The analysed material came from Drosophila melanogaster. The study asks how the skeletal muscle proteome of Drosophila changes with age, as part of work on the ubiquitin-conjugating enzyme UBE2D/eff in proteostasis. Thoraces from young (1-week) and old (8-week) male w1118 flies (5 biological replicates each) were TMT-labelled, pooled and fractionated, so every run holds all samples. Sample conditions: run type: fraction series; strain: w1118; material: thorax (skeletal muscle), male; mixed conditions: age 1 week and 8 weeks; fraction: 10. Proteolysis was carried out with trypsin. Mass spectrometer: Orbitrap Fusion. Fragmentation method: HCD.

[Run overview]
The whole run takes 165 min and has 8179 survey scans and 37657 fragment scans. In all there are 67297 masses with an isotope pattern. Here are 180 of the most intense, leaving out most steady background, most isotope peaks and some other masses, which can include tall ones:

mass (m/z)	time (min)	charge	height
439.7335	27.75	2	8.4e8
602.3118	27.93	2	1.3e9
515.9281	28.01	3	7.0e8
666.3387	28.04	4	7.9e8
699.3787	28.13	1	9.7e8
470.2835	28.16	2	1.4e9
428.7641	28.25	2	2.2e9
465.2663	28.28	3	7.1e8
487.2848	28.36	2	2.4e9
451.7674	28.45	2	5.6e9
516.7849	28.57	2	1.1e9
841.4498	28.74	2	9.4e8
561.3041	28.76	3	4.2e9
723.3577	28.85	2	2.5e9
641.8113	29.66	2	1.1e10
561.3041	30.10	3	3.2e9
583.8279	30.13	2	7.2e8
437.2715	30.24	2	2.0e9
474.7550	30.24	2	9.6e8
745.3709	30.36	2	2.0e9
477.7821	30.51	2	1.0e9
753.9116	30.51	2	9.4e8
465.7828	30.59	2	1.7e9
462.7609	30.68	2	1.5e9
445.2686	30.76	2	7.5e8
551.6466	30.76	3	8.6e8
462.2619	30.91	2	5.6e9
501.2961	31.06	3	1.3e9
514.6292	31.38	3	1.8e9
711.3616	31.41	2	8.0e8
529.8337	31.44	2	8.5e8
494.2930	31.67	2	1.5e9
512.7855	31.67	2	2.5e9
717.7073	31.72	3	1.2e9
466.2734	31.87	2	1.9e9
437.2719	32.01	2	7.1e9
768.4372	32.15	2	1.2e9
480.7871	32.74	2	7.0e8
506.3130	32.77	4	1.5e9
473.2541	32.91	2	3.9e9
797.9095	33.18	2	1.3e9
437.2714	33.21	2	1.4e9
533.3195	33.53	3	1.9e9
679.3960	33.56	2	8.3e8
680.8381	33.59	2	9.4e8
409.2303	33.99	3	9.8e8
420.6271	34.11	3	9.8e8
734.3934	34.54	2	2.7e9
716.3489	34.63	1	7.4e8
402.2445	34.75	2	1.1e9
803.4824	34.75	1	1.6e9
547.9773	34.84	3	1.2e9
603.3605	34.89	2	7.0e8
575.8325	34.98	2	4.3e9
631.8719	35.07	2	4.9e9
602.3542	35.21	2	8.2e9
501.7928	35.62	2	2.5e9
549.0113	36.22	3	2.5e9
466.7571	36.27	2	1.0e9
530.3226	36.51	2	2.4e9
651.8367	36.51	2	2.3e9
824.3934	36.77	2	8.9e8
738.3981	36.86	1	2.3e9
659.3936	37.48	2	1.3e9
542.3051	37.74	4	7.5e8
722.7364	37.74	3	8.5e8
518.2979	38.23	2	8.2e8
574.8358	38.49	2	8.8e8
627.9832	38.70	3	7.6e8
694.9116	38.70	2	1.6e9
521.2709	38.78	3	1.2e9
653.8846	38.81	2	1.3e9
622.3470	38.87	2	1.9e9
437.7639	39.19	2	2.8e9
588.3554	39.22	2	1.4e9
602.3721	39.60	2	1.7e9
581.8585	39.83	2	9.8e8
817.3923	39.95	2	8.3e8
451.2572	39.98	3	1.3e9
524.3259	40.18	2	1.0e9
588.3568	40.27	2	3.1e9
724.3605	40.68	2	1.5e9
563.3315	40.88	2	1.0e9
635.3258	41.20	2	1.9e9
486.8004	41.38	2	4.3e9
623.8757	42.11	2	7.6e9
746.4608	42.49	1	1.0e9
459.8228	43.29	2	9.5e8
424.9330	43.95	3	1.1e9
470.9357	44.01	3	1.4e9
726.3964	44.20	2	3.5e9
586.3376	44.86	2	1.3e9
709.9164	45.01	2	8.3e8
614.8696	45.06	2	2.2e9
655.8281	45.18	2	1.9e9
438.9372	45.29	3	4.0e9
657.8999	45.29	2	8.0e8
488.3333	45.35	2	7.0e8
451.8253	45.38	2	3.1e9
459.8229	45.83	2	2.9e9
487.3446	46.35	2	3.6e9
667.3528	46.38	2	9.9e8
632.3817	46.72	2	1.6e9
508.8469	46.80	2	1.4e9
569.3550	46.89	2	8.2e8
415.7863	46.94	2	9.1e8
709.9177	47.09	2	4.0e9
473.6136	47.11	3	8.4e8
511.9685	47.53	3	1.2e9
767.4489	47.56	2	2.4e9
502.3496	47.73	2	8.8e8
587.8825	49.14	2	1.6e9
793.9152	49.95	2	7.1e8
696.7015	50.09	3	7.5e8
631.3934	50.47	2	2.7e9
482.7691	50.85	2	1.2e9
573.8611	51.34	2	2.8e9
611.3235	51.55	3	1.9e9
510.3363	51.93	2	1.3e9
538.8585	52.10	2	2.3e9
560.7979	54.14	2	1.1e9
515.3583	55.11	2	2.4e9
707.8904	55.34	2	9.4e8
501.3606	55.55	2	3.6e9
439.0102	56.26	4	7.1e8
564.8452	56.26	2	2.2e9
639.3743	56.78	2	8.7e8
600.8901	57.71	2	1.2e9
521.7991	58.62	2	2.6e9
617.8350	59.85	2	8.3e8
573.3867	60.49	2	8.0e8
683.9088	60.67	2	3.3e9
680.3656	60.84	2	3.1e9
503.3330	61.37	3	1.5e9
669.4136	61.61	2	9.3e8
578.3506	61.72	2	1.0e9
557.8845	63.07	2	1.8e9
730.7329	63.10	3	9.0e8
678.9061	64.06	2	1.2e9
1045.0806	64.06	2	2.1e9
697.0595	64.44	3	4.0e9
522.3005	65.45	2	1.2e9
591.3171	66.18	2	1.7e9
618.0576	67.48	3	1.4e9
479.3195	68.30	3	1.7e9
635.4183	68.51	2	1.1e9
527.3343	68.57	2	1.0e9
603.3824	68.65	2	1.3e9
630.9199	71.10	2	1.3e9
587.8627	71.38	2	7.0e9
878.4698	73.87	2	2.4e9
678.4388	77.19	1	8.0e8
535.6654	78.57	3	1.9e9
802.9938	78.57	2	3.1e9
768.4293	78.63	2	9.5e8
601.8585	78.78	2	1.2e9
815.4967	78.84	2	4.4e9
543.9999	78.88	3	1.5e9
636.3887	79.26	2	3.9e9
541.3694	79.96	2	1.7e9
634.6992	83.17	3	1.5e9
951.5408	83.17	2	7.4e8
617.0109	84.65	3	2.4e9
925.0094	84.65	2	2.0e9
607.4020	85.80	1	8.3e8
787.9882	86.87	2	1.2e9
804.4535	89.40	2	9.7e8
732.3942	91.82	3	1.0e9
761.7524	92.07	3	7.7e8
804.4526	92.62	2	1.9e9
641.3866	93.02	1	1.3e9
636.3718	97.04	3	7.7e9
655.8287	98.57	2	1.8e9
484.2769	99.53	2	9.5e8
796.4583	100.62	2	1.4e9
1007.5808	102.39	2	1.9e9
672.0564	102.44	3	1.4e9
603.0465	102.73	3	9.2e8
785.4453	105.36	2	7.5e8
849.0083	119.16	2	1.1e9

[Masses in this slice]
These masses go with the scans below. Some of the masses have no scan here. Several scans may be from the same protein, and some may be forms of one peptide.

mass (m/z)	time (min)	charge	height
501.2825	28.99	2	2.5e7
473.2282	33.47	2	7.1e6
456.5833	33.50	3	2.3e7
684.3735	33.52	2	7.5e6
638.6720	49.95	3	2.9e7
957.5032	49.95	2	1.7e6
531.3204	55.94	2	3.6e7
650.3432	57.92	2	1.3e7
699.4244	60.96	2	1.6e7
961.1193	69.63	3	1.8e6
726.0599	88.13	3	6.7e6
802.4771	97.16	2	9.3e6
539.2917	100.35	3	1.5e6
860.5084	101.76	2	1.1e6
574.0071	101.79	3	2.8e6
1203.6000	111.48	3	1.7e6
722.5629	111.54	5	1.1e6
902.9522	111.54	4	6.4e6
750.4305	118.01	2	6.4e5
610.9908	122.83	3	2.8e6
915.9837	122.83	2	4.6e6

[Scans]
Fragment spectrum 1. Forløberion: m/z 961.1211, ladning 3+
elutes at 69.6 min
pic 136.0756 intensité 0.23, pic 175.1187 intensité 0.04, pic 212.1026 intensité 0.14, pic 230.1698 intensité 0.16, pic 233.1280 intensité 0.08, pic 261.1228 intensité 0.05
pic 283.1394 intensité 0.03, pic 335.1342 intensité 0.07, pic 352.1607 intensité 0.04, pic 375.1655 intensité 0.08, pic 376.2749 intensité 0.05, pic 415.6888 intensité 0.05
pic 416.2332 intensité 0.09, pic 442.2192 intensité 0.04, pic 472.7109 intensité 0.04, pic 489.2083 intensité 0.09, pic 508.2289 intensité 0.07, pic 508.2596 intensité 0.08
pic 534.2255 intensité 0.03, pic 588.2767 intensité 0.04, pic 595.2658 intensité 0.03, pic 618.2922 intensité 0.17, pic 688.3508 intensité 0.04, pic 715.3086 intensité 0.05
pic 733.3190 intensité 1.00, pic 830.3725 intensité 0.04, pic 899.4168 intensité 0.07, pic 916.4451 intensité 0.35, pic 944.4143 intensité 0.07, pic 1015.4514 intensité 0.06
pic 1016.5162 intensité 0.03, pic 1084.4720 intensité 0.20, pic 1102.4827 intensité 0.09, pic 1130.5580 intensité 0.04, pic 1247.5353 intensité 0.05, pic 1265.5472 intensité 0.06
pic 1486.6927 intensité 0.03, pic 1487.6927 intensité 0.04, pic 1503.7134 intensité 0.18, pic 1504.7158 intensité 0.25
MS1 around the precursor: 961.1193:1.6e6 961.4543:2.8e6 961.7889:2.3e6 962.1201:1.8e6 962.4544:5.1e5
Candidates:
1) (+229.16)-ADSDDPNASYIPYNNVPMGATHFR - very strong
Fragment assignments: [(175.12, "y1"), (688.35, "y6"), (916.45, "y8"), (508.26, "y9(2+)"), (1503.71, "y13"), (416.23, "b2"), (618.29, "b4"), (733.32, "b5"), (830.37, "b6"), (944.41, "b7"), (1015.45, "b8"), (1102.48, "b9"), (1265.55, "b10"), (442.22, "y3-NH3"), (899.42, "y8-NH3"), (1486.69, "y13-NH3"), (715.31, "b5-H2O"), (1084.47, "b9-H2O"), (1247.54, "b10-H2O"), (212.10, "int(PN)"), (233.13, "int(PY-CO)"), (261.12, "int(PY)"), (283.14, "int(PNA)"), (375.17, "int(PYN)"), (489.21, "int(PYNN)"), (588.28, "int(PYNNV)"), (595.27, "int(PMGATH)"), (136.08, "Y immonium"), (230.17, "cleaved tag"), (1487.69, "y13-NH3 13C"), (1504.72, "y13 13C")]

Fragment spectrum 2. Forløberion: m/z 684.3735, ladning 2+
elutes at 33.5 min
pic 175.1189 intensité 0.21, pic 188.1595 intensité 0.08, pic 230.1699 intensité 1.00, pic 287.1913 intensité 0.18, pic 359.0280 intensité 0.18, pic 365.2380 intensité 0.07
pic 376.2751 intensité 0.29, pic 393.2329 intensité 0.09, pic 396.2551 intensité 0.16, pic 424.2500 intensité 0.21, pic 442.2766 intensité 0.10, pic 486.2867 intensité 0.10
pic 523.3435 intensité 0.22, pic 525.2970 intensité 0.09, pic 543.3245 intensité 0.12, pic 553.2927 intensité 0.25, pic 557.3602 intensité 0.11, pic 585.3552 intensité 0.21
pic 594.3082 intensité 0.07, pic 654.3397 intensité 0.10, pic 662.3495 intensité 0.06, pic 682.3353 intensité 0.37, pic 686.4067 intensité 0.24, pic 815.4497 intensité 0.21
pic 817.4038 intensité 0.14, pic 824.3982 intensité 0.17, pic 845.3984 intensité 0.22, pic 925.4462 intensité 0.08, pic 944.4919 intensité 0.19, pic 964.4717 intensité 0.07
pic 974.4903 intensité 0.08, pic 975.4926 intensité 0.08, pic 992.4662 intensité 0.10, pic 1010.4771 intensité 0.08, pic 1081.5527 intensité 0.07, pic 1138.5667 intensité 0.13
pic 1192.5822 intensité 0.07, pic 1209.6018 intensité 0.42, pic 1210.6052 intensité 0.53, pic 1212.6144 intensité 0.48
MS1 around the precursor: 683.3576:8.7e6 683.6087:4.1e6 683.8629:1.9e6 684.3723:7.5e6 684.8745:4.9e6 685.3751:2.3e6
Candidates:
1) (+229.16)-GHEEYFK(+229.16) - very strong
Fragment assignments: [(376.28, "y1"), (523.34, "y2"), (686.41, "y3"), (815.45, "y4"), (944.49, "y5"), (1081.55, "y6"), (287.19, "b1"), (424.25, "b2"), (553.29, "b3"), (682.34, "b4"), (845.40, "b5"), (992.47, "b6"), (396.26, "a2"), (525.30, "a3"), (654.34, "a4"), (817.40, "a5"), (964.47, "a6"), (230.17, "cleaved tag")]

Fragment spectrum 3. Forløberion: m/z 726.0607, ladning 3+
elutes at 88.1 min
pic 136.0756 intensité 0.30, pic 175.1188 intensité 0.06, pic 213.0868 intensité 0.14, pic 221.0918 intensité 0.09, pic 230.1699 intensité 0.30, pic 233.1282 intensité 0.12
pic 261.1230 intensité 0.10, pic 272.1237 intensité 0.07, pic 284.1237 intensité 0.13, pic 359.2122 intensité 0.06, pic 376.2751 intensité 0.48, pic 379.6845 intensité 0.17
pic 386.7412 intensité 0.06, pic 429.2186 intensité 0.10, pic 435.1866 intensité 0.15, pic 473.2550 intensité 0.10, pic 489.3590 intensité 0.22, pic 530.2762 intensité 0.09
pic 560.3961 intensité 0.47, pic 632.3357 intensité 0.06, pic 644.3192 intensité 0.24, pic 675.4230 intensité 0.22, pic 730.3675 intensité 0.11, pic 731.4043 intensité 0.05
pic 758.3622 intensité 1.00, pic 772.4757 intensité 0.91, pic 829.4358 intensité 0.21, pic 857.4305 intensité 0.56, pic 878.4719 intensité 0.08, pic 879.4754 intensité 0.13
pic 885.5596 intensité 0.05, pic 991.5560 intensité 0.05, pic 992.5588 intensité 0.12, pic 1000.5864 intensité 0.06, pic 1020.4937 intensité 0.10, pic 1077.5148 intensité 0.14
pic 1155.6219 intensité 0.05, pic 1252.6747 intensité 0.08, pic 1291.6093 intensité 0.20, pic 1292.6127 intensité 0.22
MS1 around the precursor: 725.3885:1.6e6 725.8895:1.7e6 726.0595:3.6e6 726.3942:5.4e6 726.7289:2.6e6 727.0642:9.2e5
Candidates:
1) (+229.16)-EGGGNNVYGVDIPDALK(+229.16) - very strong
Fragment assignments: [(376.28, "y1"), (489.36, "y2"), (560.40, "y3"), (675.42, "y4"), (772.48, "y5"), (386.74, "y5(2+)"), (885.56, "y6"), (1000.59, "y7"), (359.21, "b1"), (473.26, "b3"), (530.28, "b4"), (644.32, "b5"), (758.36, "b6"), (857.43, "b7"), (1020.49, "b8"), (1077.51, "b9"), (1291.61, "b11"), (730.37, "a6"), (829.44, "a7"), (213.09, "int(PD)"), (221.09, "int(YG)"), (272.12, "int(GVD)"), (284.12, "int(PDA)"), (435.19, "int(YGVD)"), (136.08, "Y immonium"), (230.17, "cleaved tag"), (1292.61, "b11 13C")]

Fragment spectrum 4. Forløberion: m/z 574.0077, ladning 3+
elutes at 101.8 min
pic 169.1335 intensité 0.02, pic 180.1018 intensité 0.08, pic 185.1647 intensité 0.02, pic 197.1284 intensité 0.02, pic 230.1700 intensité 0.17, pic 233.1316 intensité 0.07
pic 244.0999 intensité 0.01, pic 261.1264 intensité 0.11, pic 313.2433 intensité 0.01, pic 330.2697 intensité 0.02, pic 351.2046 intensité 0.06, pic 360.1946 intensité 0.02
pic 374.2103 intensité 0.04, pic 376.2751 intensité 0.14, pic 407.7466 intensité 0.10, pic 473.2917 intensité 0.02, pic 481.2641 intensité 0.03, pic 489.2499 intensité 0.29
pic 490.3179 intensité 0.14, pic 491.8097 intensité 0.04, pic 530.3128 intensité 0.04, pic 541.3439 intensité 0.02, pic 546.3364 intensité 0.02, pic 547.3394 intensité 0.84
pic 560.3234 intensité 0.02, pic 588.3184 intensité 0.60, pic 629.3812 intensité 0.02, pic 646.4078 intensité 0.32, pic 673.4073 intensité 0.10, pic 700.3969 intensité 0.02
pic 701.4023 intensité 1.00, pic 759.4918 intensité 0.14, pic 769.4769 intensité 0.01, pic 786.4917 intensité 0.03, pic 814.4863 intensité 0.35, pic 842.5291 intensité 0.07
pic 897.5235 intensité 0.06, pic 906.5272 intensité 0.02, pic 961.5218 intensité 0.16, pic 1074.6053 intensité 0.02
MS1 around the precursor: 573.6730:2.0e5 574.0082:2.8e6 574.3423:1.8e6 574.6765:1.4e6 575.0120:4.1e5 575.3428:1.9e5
Candidates:
1) (+229.16)-GSDVIIM(+15.99)LVGNK(+229.16) - very strong
Fragment assignments: [(376.28, "y1"), (490.32, "y2"), (547.34, "y3"), (646.41, "y4"), (759.49, "y5"), (906.53, "y6"), (489.25, "b3"), (588.32, "b4"), (701.40, "b5"), (814.49, "b6"), (961.52, "b7"), (1074.61, "b8"), (473.29, "y2-NH3"), (530.31, "y3-NH3"), (629.38, "y4-NH3"), (842.53, "y6-CH4SO"), (897.52, "b7-CH4SO"), (560.32, "a4"), (673.41, "a5"), (786.49, "a6"), (233.13, "int(IM(+15.99)-CO)"), (261.13, "int(IM(+15.99))"), (360.19, "int(M(+15.99)LV)"), (374.21, "int(IIM(+15.99))"), (230.17, "cleaved tag")]

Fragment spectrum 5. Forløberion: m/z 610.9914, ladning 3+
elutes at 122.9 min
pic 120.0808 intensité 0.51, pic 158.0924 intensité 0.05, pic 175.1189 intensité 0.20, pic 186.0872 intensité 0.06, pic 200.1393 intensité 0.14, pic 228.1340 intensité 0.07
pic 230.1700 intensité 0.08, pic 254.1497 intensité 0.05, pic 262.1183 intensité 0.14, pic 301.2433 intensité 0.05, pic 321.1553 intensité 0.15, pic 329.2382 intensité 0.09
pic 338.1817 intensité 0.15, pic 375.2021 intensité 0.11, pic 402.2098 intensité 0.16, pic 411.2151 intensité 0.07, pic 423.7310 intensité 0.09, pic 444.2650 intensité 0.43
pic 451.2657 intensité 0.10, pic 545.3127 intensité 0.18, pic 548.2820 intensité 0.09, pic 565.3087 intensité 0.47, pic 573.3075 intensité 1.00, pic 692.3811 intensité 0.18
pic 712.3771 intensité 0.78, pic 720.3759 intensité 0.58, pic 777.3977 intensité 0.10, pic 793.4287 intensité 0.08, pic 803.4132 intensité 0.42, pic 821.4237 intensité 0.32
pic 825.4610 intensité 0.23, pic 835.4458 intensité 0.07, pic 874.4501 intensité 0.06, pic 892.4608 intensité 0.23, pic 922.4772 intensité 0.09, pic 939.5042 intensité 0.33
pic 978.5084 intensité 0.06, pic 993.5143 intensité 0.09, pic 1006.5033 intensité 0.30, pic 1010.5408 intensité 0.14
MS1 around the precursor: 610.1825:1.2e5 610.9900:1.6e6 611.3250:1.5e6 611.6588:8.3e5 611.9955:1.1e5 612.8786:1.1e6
Candidates:
1) (+229.16)-VDEFTANLFNIYR - very strong
Fragment assignments: [(175.12, "y1"), (338.18, "y2"), (451.27, "y3"), (565.31, "y4"), (712.38, "y5"), (825.46, "y6"), (939.50, "y7"), (1010.54, "y8"), (329.24, "b1"), (444.27, "b2"), (573.31, "b3"), (720.38, "b4"), (821.42, "b5"), (892.46, "b6"), (1006.50, "b7"), (158.09, "y1-NH3"), (321.16, "y2-NH3"), (548.28, "y4-NH3"), (922.48, "y7-NH3"), (993.51, "y8-NH3"), (803.41, "b5-H2O"), (874.45, "b6-H2O"), (301.24, "a1"), (545.31, "a3"), (692.38, "a4"), (793.43, "a5"), (978.51, "a7"), (186.09, "int(AN)"), (200.14, "int(NL-CO)"), (228.13, "int(NL)"), (262.12, "int(FN)"), (375.20, "int(NLF)"), (120.08, "F immonium"), (230.17, "cleaved tag")]

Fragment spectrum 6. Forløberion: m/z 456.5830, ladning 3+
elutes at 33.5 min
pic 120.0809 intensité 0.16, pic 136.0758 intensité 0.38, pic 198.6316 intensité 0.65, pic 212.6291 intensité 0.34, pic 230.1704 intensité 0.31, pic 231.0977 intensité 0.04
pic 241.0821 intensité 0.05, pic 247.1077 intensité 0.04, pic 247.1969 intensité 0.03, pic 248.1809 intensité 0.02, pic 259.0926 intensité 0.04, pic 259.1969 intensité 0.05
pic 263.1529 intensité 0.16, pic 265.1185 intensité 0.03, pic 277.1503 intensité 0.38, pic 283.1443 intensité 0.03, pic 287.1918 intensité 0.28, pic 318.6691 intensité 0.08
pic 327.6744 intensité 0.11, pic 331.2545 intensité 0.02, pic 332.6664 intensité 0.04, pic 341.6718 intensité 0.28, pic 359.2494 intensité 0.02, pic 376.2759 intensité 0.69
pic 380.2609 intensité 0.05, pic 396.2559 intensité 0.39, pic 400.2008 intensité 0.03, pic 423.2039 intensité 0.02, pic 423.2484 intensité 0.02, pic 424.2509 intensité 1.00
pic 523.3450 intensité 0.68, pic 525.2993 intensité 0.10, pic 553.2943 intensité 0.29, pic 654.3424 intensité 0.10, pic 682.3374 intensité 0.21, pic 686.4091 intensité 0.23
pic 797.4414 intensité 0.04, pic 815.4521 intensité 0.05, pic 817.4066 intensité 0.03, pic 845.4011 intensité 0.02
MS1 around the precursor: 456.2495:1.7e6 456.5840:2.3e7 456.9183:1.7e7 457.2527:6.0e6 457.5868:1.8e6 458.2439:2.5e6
Same neutral mass as scan 2, at another charge and at about the same time. The peaks in common include that scan's b2, b3, b4, b5, y1, y2, y3 and y4.
Candidates:
1) (+229.16)-GHEEYFK(+229.16) - very strong
Fragment assignments: [(376.28, "y1"), (523.35, "y2"), (686.41, "y3"), (815.45, "y4"), (287.19, "b1"), (424.25, "b2"), (212.63, "b2(2+)"), (553.29, "b3"), (277.15, "b3(2+)"), (682.34, "b4"), (341.67, "b4(2+)"), (845.40, "b5"), (423.20, "b5(2+)"), (359.25, "y1-NH3"), (797.44, "y4-H2O"), (332.67, "b4-H2O(2+)"), (259.20, "a1"), (396.26, "a2"), (525.30, "a3"), (654.34, "a4"), (817.41, "a5"), (231.10, "int(EE-CO)"), (241.08, "int(EE-H2O)"), (259.09, "int(EE)"), (120.08, "F immonium"), (136.08, "Y immonium"), (230.17, "cleaved tag")]

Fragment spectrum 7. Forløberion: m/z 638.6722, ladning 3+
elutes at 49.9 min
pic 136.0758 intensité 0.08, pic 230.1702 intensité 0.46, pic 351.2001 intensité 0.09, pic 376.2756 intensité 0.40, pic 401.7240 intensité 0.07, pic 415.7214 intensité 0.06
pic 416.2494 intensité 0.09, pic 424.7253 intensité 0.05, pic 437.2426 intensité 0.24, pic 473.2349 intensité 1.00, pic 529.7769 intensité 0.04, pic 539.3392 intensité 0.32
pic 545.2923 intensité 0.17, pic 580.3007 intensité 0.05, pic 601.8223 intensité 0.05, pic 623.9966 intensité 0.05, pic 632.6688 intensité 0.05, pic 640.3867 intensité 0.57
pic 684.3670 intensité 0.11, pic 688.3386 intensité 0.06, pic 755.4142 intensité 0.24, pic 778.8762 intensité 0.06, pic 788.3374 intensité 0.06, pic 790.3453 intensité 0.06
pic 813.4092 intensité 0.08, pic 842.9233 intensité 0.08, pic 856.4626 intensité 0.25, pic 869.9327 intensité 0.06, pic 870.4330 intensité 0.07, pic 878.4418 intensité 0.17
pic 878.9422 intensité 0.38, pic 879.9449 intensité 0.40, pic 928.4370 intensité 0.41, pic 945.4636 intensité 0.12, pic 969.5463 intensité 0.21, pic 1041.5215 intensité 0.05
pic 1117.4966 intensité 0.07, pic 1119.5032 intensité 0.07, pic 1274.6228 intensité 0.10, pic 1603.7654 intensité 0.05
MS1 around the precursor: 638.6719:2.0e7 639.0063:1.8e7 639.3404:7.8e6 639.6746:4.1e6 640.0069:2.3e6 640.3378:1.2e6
Candidates:
1) (+229.16)-WEREDITDTYK(+229.16) - very strong
Fragment assignments: [(376.28, "y1"), (539.34, "y2"), (640.39, "y3"), (755.41, "y4"), (856.46, "y5"), (969.55, "y6"), (416.25, "b1"), (545.29, "b2"), (351.20, "b3(2+)"), (415.72, "b4(2+)"), (945.46, "b5"), (473.23, "b5(2+)"), (529.78, "b6(2+)"), (580.30, "b7(2+)"), (1274.62, "b8"), (688.34, "b9(2+)"), (684.37, "b3-NH3"), (813.41, "b4-NH3"), (928.44, "b5-NH3"), (1041.52, "b6-NH3"), (632.67, "precursor-H2O(3+)"), (136.08, "Y immonium"), (230.17, "cleaved tag")]

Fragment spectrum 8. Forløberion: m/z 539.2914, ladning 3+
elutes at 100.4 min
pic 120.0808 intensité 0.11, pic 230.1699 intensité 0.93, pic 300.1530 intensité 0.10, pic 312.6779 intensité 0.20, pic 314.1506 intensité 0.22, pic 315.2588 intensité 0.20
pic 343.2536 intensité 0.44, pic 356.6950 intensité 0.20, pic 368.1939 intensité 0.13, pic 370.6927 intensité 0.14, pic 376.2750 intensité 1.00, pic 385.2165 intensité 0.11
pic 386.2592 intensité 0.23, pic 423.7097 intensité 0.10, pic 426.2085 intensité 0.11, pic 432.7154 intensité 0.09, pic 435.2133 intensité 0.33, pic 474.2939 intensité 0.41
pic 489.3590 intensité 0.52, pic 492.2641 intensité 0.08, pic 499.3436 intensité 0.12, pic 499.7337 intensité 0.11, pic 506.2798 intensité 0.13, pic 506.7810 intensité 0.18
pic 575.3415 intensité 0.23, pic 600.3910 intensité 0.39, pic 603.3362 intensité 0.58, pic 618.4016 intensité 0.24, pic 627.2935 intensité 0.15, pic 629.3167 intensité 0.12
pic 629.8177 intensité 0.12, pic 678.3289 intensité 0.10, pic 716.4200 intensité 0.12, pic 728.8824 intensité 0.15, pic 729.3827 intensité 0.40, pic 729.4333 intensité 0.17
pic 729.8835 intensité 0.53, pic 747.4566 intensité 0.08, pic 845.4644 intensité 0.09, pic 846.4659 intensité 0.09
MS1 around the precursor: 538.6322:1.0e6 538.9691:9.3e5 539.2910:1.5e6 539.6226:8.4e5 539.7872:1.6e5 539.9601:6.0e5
Candidates:
1) (+229.16)-FSEEFEELK(+229.16) - very strong
Fragment assignments: [(376.28, "y1"), (489.36, "y2"), (618.40, "y3"), (747.46, "y4"), (600.39, "y3-H2O"), (729.43, "y4-H2O"), (120.08, "F immonium"), (230.17, "cleaved tag")]

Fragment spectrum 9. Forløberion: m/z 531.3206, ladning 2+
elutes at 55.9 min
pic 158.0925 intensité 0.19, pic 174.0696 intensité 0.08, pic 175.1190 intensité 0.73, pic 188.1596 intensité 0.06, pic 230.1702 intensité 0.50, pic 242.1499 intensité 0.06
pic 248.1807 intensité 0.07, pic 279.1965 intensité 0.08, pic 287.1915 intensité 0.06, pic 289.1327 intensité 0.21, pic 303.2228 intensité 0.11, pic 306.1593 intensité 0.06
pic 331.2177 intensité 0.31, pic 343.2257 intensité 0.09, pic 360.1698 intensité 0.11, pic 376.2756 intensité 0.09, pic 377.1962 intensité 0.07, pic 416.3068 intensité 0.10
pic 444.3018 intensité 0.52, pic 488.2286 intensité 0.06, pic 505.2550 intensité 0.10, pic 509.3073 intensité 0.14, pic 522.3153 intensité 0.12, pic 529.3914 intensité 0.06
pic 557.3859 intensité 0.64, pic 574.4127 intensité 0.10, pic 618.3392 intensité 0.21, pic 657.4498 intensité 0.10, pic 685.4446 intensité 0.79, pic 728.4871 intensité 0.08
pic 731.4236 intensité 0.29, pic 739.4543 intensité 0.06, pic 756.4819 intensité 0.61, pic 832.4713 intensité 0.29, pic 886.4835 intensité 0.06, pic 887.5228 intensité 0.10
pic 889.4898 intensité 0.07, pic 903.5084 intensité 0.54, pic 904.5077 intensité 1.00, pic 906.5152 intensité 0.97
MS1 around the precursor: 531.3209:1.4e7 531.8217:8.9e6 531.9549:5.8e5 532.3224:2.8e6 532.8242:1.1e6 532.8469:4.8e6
Candidates:
1) (+229.16)-TILQAMR - very strong
Fragment assignments: [(175.12, "y1"), (306.16, "y2"), (377.20, "y3"), (505.26, "y4"), (618.34, "y5"), (731.42, "y6"), (331.22, "b1"), (444.30, "b2"), (557.39, "b3"), (685.44, "b4"), (756.48, "b5"), (887.52, "b6"), (158.09, "y1-NH3"), (289.13, "y2-NH3"), (360.17, "y3-NH3"), (488.23, "y4-NH3"), (739.45, "b5-NH3"), (303.22, "a1"), (416.31, "a2"), (529.39, "a3"), (657.45, "a4"), (728.49, "a5"), (522.32, "precursor-H2O(2+)"), (242.15, "int(LQ)"), (230.17, "cleaved tag")]

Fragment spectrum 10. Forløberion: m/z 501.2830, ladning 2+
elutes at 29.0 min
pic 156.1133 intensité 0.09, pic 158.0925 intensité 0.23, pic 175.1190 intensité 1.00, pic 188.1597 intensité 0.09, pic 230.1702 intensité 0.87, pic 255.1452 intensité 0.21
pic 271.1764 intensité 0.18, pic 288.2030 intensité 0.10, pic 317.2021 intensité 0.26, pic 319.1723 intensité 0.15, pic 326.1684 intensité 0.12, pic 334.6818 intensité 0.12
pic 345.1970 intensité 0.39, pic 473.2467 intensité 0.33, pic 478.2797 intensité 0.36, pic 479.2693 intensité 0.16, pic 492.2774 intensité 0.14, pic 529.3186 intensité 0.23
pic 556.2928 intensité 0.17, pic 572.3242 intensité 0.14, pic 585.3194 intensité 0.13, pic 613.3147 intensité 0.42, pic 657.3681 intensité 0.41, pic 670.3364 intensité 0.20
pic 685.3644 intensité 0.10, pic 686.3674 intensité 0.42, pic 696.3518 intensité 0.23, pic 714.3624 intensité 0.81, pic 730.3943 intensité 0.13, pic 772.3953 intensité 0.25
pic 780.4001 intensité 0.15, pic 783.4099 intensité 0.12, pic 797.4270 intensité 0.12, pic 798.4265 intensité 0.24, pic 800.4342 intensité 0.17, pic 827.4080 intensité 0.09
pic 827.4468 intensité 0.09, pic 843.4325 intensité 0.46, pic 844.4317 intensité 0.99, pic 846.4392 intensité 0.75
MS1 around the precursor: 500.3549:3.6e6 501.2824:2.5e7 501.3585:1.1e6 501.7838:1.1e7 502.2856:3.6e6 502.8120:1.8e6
Candidates:
1) (+229.16)-GELNSPR - weak
2) (+229.16)-IADSNPR - very weak
Another sequence also explains some of the peaks.
Fragment assignments (top candidate): [(175.12, "y1"), (473.25, "y4"), (529.32, "b3"), (730.39, "b5"), (827.45, "b6"), (158.09, "y1-NH3"), (255.15, "y2-NH3"), (492.28, "precursor-H2O(2+)"), (230.17, "cleaved tag")]

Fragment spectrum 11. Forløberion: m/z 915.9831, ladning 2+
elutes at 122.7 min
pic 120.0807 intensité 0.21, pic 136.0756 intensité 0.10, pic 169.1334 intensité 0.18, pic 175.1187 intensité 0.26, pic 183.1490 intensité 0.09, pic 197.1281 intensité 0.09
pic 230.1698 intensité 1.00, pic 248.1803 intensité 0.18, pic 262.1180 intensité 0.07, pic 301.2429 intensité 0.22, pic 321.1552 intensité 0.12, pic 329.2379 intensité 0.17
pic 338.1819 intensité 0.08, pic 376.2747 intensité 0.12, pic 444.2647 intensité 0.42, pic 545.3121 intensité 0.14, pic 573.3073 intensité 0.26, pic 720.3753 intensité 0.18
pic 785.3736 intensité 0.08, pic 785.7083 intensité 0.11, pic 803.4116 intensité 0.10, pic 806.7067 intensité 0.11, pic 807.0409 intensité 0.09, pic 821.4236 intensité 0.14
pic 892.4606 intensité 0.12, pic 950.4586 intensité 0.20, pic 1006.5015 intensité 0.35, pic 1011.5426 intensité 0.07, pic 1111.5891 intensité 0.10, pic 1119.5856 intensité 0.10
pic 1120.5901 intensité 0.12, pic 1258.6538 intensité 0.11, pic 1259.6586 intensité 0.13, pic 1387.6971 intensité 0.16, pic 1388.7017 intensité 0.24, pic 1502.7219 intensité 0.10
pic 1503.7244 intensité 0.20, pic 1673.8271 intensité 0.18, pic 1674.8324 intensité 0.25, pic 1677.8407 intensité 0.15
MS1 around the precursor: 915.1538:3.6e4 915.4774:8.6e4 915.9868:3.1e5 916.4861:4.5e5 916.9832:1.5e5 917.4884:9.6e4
The same neutral mass as scan 5, in a different charge state and at about the same time. The peaks in common include that scan's b2, b3, b4, b5, b6, b7, y1 and y2.
Candidates:
1) (+229.16)-VDEFTANLFNIYR - very strong
Fragment assignments: [(175.12, "y1"), (338.18, "y2"), (1111.59, "y9"), (1258.65, "y10"), (1387.70, "y11"), (1502.72, "y12"), (329.24, "b1"), (444.26, "b2"), (573.31, "b3"), (720.38, "b4"), (821.42, "b5"), (892.46, "b6"), (1006.50, "b7"), (1119.59, "b8"), (321.16, "y2-NH3"), (803.41, "b5-H2O"), (301.24, "a1"), (545.31, "a3"), (262.12, "int(FN)"), (120.08, "F immonium"), (136.08, "Y immonium"), (230.17, "cleaved tag"), (1120.59, "b8 13C"), (1259.66, "y10 13C"), (1388.70, "y11 13C")]

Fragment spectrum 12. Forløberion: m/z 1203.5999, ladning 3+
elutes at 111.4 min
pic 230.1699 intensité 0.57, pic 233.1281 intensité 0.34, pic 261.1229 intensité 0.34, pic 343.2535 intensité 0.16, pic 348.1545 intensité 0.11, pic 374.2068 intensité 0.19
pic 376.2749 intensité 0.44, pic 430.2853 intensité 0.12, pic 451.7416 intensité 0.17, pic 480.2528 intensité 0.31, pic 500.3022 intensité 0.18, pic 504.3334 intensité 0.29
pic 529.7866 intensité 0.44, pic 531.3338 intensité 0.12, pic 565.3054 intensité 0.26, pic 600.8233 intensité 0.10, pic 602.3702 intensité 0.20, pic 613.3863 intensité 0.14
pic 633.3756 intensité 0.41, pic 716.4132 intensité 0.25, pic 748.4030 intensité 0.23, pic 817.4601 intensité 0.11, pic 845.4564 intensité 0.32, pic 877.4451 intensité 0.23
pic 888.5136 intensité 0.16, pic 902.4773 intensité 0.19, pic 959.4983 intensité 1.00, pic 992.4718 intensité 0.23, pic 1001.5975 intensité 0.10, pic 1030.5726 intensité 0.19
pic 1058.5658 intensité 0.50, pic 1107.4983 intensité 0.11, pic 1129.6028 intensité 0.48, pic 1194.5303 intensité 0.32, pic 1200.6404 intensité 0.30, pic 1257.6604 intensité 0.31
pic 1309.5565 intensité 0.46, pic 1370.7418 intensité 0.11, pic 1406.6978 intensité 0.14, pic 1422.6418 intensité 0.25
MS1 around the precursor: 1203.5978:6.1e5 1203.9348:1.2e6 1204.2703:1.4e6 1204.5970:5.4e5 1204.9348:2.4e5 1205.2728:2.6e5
Candidates:
1) (+229.16)-LSTANEGGVAAGLGALDSPYLIDSDDEDEQK(+229.16) - very strong
Fragment assignments: [(376.27, "y1"), (504.33, "y2"), (633.38, "y3"), (748.40, "y4"), (877.45, "y5"), (992.47, "y6"), (1107.50, "y7"), (1194.53, "y8"), (1309.56, "y9"), (1422.64, "y10"), (343.25, "b1"), (430.29, "b2"), (531.33, "b3"), (602.37, "b4"), (716.41, "b5"), (845.46, "b6"), (902.48, "b7"), (959.50, "b8"), (1058.57, "b9"), (1129.60, "b10"), (1200.64, "b11"), (1257.66, "b12"), (1370.74, "b13"), (817.46, "a6"), (1030.57, "a9"), (233.13, "int(PY-CO)"), (261.12, "int(PY)"), (348.15, "int(SPY)"), (374.21, "int(PYL)"), (230.17, "cleaved tag")]

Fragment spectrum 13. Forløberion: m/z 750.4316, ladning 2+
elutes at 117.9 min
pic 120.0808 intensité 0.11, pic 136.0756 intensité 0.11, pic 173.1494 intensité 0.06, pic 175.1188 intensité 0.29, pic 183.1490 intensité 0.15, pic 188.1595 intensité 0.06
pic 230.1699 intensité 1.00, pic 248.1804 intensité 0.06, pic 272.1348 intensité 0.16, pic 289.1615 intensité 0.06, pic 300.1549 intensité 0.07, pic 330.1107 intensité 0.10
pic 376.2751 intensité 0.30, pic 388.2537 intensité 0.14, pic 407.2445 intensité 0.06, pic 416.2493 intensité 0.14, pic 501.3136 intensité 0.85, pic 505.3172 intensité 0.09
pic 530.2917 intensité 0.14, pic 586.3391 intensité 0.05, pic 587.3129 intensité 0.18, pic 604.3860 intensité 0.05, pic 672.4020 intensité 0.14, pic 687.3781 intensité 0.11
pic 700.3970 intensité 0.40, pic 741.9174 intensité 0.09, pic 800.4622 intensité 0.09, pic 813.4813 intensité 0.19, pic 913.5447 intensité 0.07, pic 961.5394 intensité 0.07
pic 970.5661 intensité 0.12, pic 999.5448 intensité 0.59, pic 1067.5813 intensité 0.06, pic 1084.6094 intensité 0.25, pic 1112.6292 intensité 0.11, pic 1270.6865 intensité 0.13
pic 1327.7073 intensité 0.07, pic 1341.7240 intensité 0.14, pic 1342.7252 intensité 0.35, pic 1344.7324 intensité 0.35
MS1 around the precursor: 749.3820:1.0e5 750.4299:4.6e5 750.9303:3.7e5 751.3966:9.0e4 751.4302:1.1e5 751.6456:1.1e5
Candidates:
1) (+229.16)-WNGLIADLVNR - very strong
Fragment assignments: [(175.12, "y1"), (289.16, "y2"), (501.31, "y4"), (687.38, "y6"), (800.46, "y7"), (913.54, "y8"), (970.57, "y9"), (1084.61, "y10"), (416.25, "b1"), (530.29, "b2"), (587.31, "b3"), (700.40, "b4"), (813.48, "b5"), (999.54, "b7"), (1112.63, "b8"), (272.13, "y2-NH3"), (1067.58, "y10-NH3"), (388.25, "a1"), (672.40, "a4"), (741.92, "precursor-NH3(2+)"), (300.15, "int(IAD)"), (230.17, "cleaved tag")]

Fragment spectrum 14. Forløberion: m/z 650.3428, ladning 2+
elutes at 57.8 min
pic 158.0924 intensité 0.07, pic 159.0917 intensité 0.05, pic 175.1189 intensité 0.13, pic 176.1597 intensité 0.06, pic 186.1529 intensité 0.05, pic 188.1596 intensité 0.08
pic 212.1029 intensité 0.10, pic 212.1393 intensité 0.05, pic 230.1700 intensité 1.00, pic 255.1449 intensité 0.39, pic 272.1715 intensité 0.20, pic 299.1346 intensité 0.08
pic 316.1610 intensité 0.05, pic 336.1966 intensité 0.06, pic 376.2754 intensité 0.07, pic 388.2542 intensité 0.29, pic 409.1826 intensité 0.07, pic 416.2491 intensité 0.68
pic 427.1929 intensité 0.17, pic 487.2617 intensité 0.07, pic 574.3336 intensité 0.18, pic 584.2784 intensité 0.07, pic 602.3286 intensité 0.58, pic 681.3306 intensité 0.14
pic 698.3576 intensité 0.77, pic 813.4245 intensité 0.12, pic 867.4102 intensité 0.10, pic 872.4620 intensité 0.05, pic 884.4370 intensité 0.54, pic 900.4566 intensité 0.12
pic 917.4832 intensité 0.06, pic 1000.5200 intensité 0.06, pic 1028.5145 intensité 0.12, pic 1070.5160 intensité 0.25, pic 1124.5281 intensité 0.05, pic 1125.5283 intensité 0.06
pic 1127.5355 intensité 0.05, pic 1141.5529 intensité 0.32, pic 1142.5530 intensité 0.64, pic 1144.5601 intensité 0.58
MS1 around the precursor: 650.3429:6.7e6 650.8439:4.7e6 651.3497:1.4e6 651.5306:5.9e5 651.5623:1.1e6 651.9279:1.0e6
Candidates:
1) (+229.16)-WWPNSQPR - very strong
Fragment assignments: [(175.12, "y1"), (272.17, "y2"), (487.26, "y4"), (698.36, "y6"), (884.44, "y7"), (416.25, "b1"), (602.33, "b2"), (813.42, "b4"), (900.46, "b5"), (1028.51, "b6"), (158.09, "y1-NH3"), (255.14, "y2-NH3"), (584.28, "y5-NH3"), (681.33, "y6-NH3"), (867.41, "y7-NH3"), (388.25, "a1"), (574.33, "a2"), (872.46, "a5"), (1000.52, "a6"), (212.10, "int(PN)"), (299.13, "int(PNS)"), (427.19, "int(PNSQ)"), (159.09, "W immonium"), (230.17, "cleaved tag")]

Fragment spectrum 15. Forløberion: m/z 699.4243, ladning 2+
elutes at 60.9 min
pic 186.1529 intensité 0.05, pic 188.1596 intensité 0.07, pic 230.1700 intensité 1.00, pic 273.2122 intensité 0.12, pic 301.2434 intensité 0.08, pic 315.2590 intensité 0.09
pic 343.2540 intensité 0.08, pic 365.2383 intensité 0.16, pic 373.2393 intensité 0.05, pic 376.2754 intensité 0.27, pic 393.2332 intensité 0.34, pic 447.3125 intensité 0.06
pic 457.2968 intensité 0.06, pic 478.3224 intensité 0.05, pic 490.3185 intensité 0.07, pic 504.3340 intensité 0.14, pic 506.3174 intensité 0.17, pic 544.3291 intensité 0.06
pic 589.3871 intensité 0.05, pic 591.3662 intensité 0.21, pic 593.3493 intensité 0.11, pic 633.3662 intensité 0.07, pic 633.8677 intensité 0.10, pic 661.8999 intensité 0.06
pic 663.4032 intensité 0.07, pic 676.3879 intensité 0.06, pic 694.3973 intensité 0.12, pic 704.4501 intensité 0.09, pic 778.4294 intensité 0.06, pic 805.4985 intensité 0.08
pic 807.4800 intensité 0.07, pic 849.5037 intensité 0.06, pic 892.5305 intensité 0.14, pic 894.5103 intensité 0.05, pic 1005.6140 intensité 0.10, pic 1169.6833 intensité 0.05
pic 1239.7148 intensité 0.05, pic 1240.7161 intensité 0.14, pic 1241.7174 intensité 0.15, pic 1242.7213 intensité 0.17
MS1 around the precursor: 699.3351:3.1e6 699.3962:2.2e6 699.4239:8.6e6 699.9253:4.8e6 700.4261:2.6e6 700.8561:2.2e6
Candidates:
1) (+229.16)-YLSTLSGAK(+229.16) - very strong
Fragment assignments: [(376.28, "y1"), (447.31, "y2"), (504.33, "y3"), (591.37, "y4"), (704.45, "y5"), (805.50, "y6"), (892.53, "y7"), (1005.61, "y8"), (393.23, "b1"), (506.32, "b2"), (593.35, "b3"), (694.40, "b4"), (807.48, "b5"), (894.51, "b6"), (676.39, "b4-H2O"), (365.24, "a1"), (478.32, "a2"), (230.17, "cleaved tag")]

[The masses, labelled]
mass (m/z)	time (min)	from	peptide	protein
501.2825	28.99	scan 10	(+229.16)-GELNSPR (only a guess)	-
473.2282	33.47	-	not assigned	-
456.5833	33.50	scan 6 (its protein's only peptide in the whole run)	(+229.16)-GHEEYFK(+229.16)	LD44267p (Q9VI53) (rests on one peptide)
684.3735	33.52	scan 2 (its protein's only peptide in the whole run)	(+229.16)-GHEEYFK(+229.16)	LD44267p (Q9VI53) (rests on one peptide)
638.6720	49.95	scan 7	(+229.16)-WEREDITDTYK(+229.16)	protein-glutamine gamma-glutamyltransferase (D0IQ93)
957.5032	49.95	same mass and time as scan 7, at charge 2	(+229.16)-WEREDITDTYK(+229.16)	protein-glutamine gamma-glutamyltransferase (D0IQ93)
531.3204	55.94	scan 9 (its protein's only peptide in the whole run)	(+229.16)-TILQAMR	AsnRS (rests on one peptide)
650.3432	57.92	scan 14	(+229.16)-WWPNSQPR	protein-glutamine gamma-glutamyltransferase (D0IQ93)
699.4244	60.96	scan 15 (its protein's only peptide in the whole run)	(+229.16)-YLSTLSGAK(+229.16)	for (rests on one peptide)
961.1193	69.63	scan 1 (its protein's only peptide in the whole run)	(+229.16)-ADSDDPNASYIPYNNVPMGATHFR	yellow-f2 (rests on one peptide)
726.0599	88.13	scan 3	(+229.16)-EGGGNNVYGVDIPDALK(+229.16)	Gss2
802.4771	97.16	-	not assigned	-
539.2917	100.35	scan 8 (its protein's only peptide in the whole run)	(+229.16)-FSEEFEELK(+229.16)	Ptp10D (rests on one peptide)
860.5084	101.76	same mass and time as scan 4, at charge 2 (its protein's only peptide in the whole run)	(+229.16)-GSDVIIM(+15.99)LVGNK(+229.16)	Rab6 (rests on one peptide)
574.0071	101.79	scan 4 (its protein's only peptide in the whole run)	(+229.16)-GSDVIIM(+15.99)LVGNK(+229.16)	Rab6 (rests on one peptide)
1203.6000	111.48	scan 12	(+229.16)-LSTANEGGVAAGLGALDSPYLIDSDDEDEQK(+229.16)	Gss2
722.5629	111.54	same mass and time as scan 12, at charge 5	(+229.16)-LSTANEGGVAAGLGALDSPYLIDSDDEDEQK(+229.16)	Gss2
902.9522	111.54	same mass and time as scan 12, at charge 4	(+229.16)-LSTANEGGVAAGLGALDSPYLIDSDDEDEQK(+229.16)	Gss2
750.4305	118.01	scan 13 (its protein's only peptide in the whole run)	(+229.16)-WNGLIADLVNR	Nmdar2 (rests on one peptide)
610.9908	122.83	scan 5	(+229.16)-VDEFTANLFNIYR	Gss2
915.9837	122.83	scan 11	(+229.16)-VDEFTANLFNIYR	Gss2

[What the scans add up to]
- Scans 3, 5, 11 and 12: 3 peptides of Glutathione synthetase (Gss2, Q86B44). These scans cover residues 103-115, 446-462 and 532-562 of its 562 residues.
- Scans 7 and 14: 2 peptides of protein-glutamine gamma-glutamyltransferase (CG7356-RB, D0IQ93). These scans cover residues 16-23 and 485-495 of its 768 residues.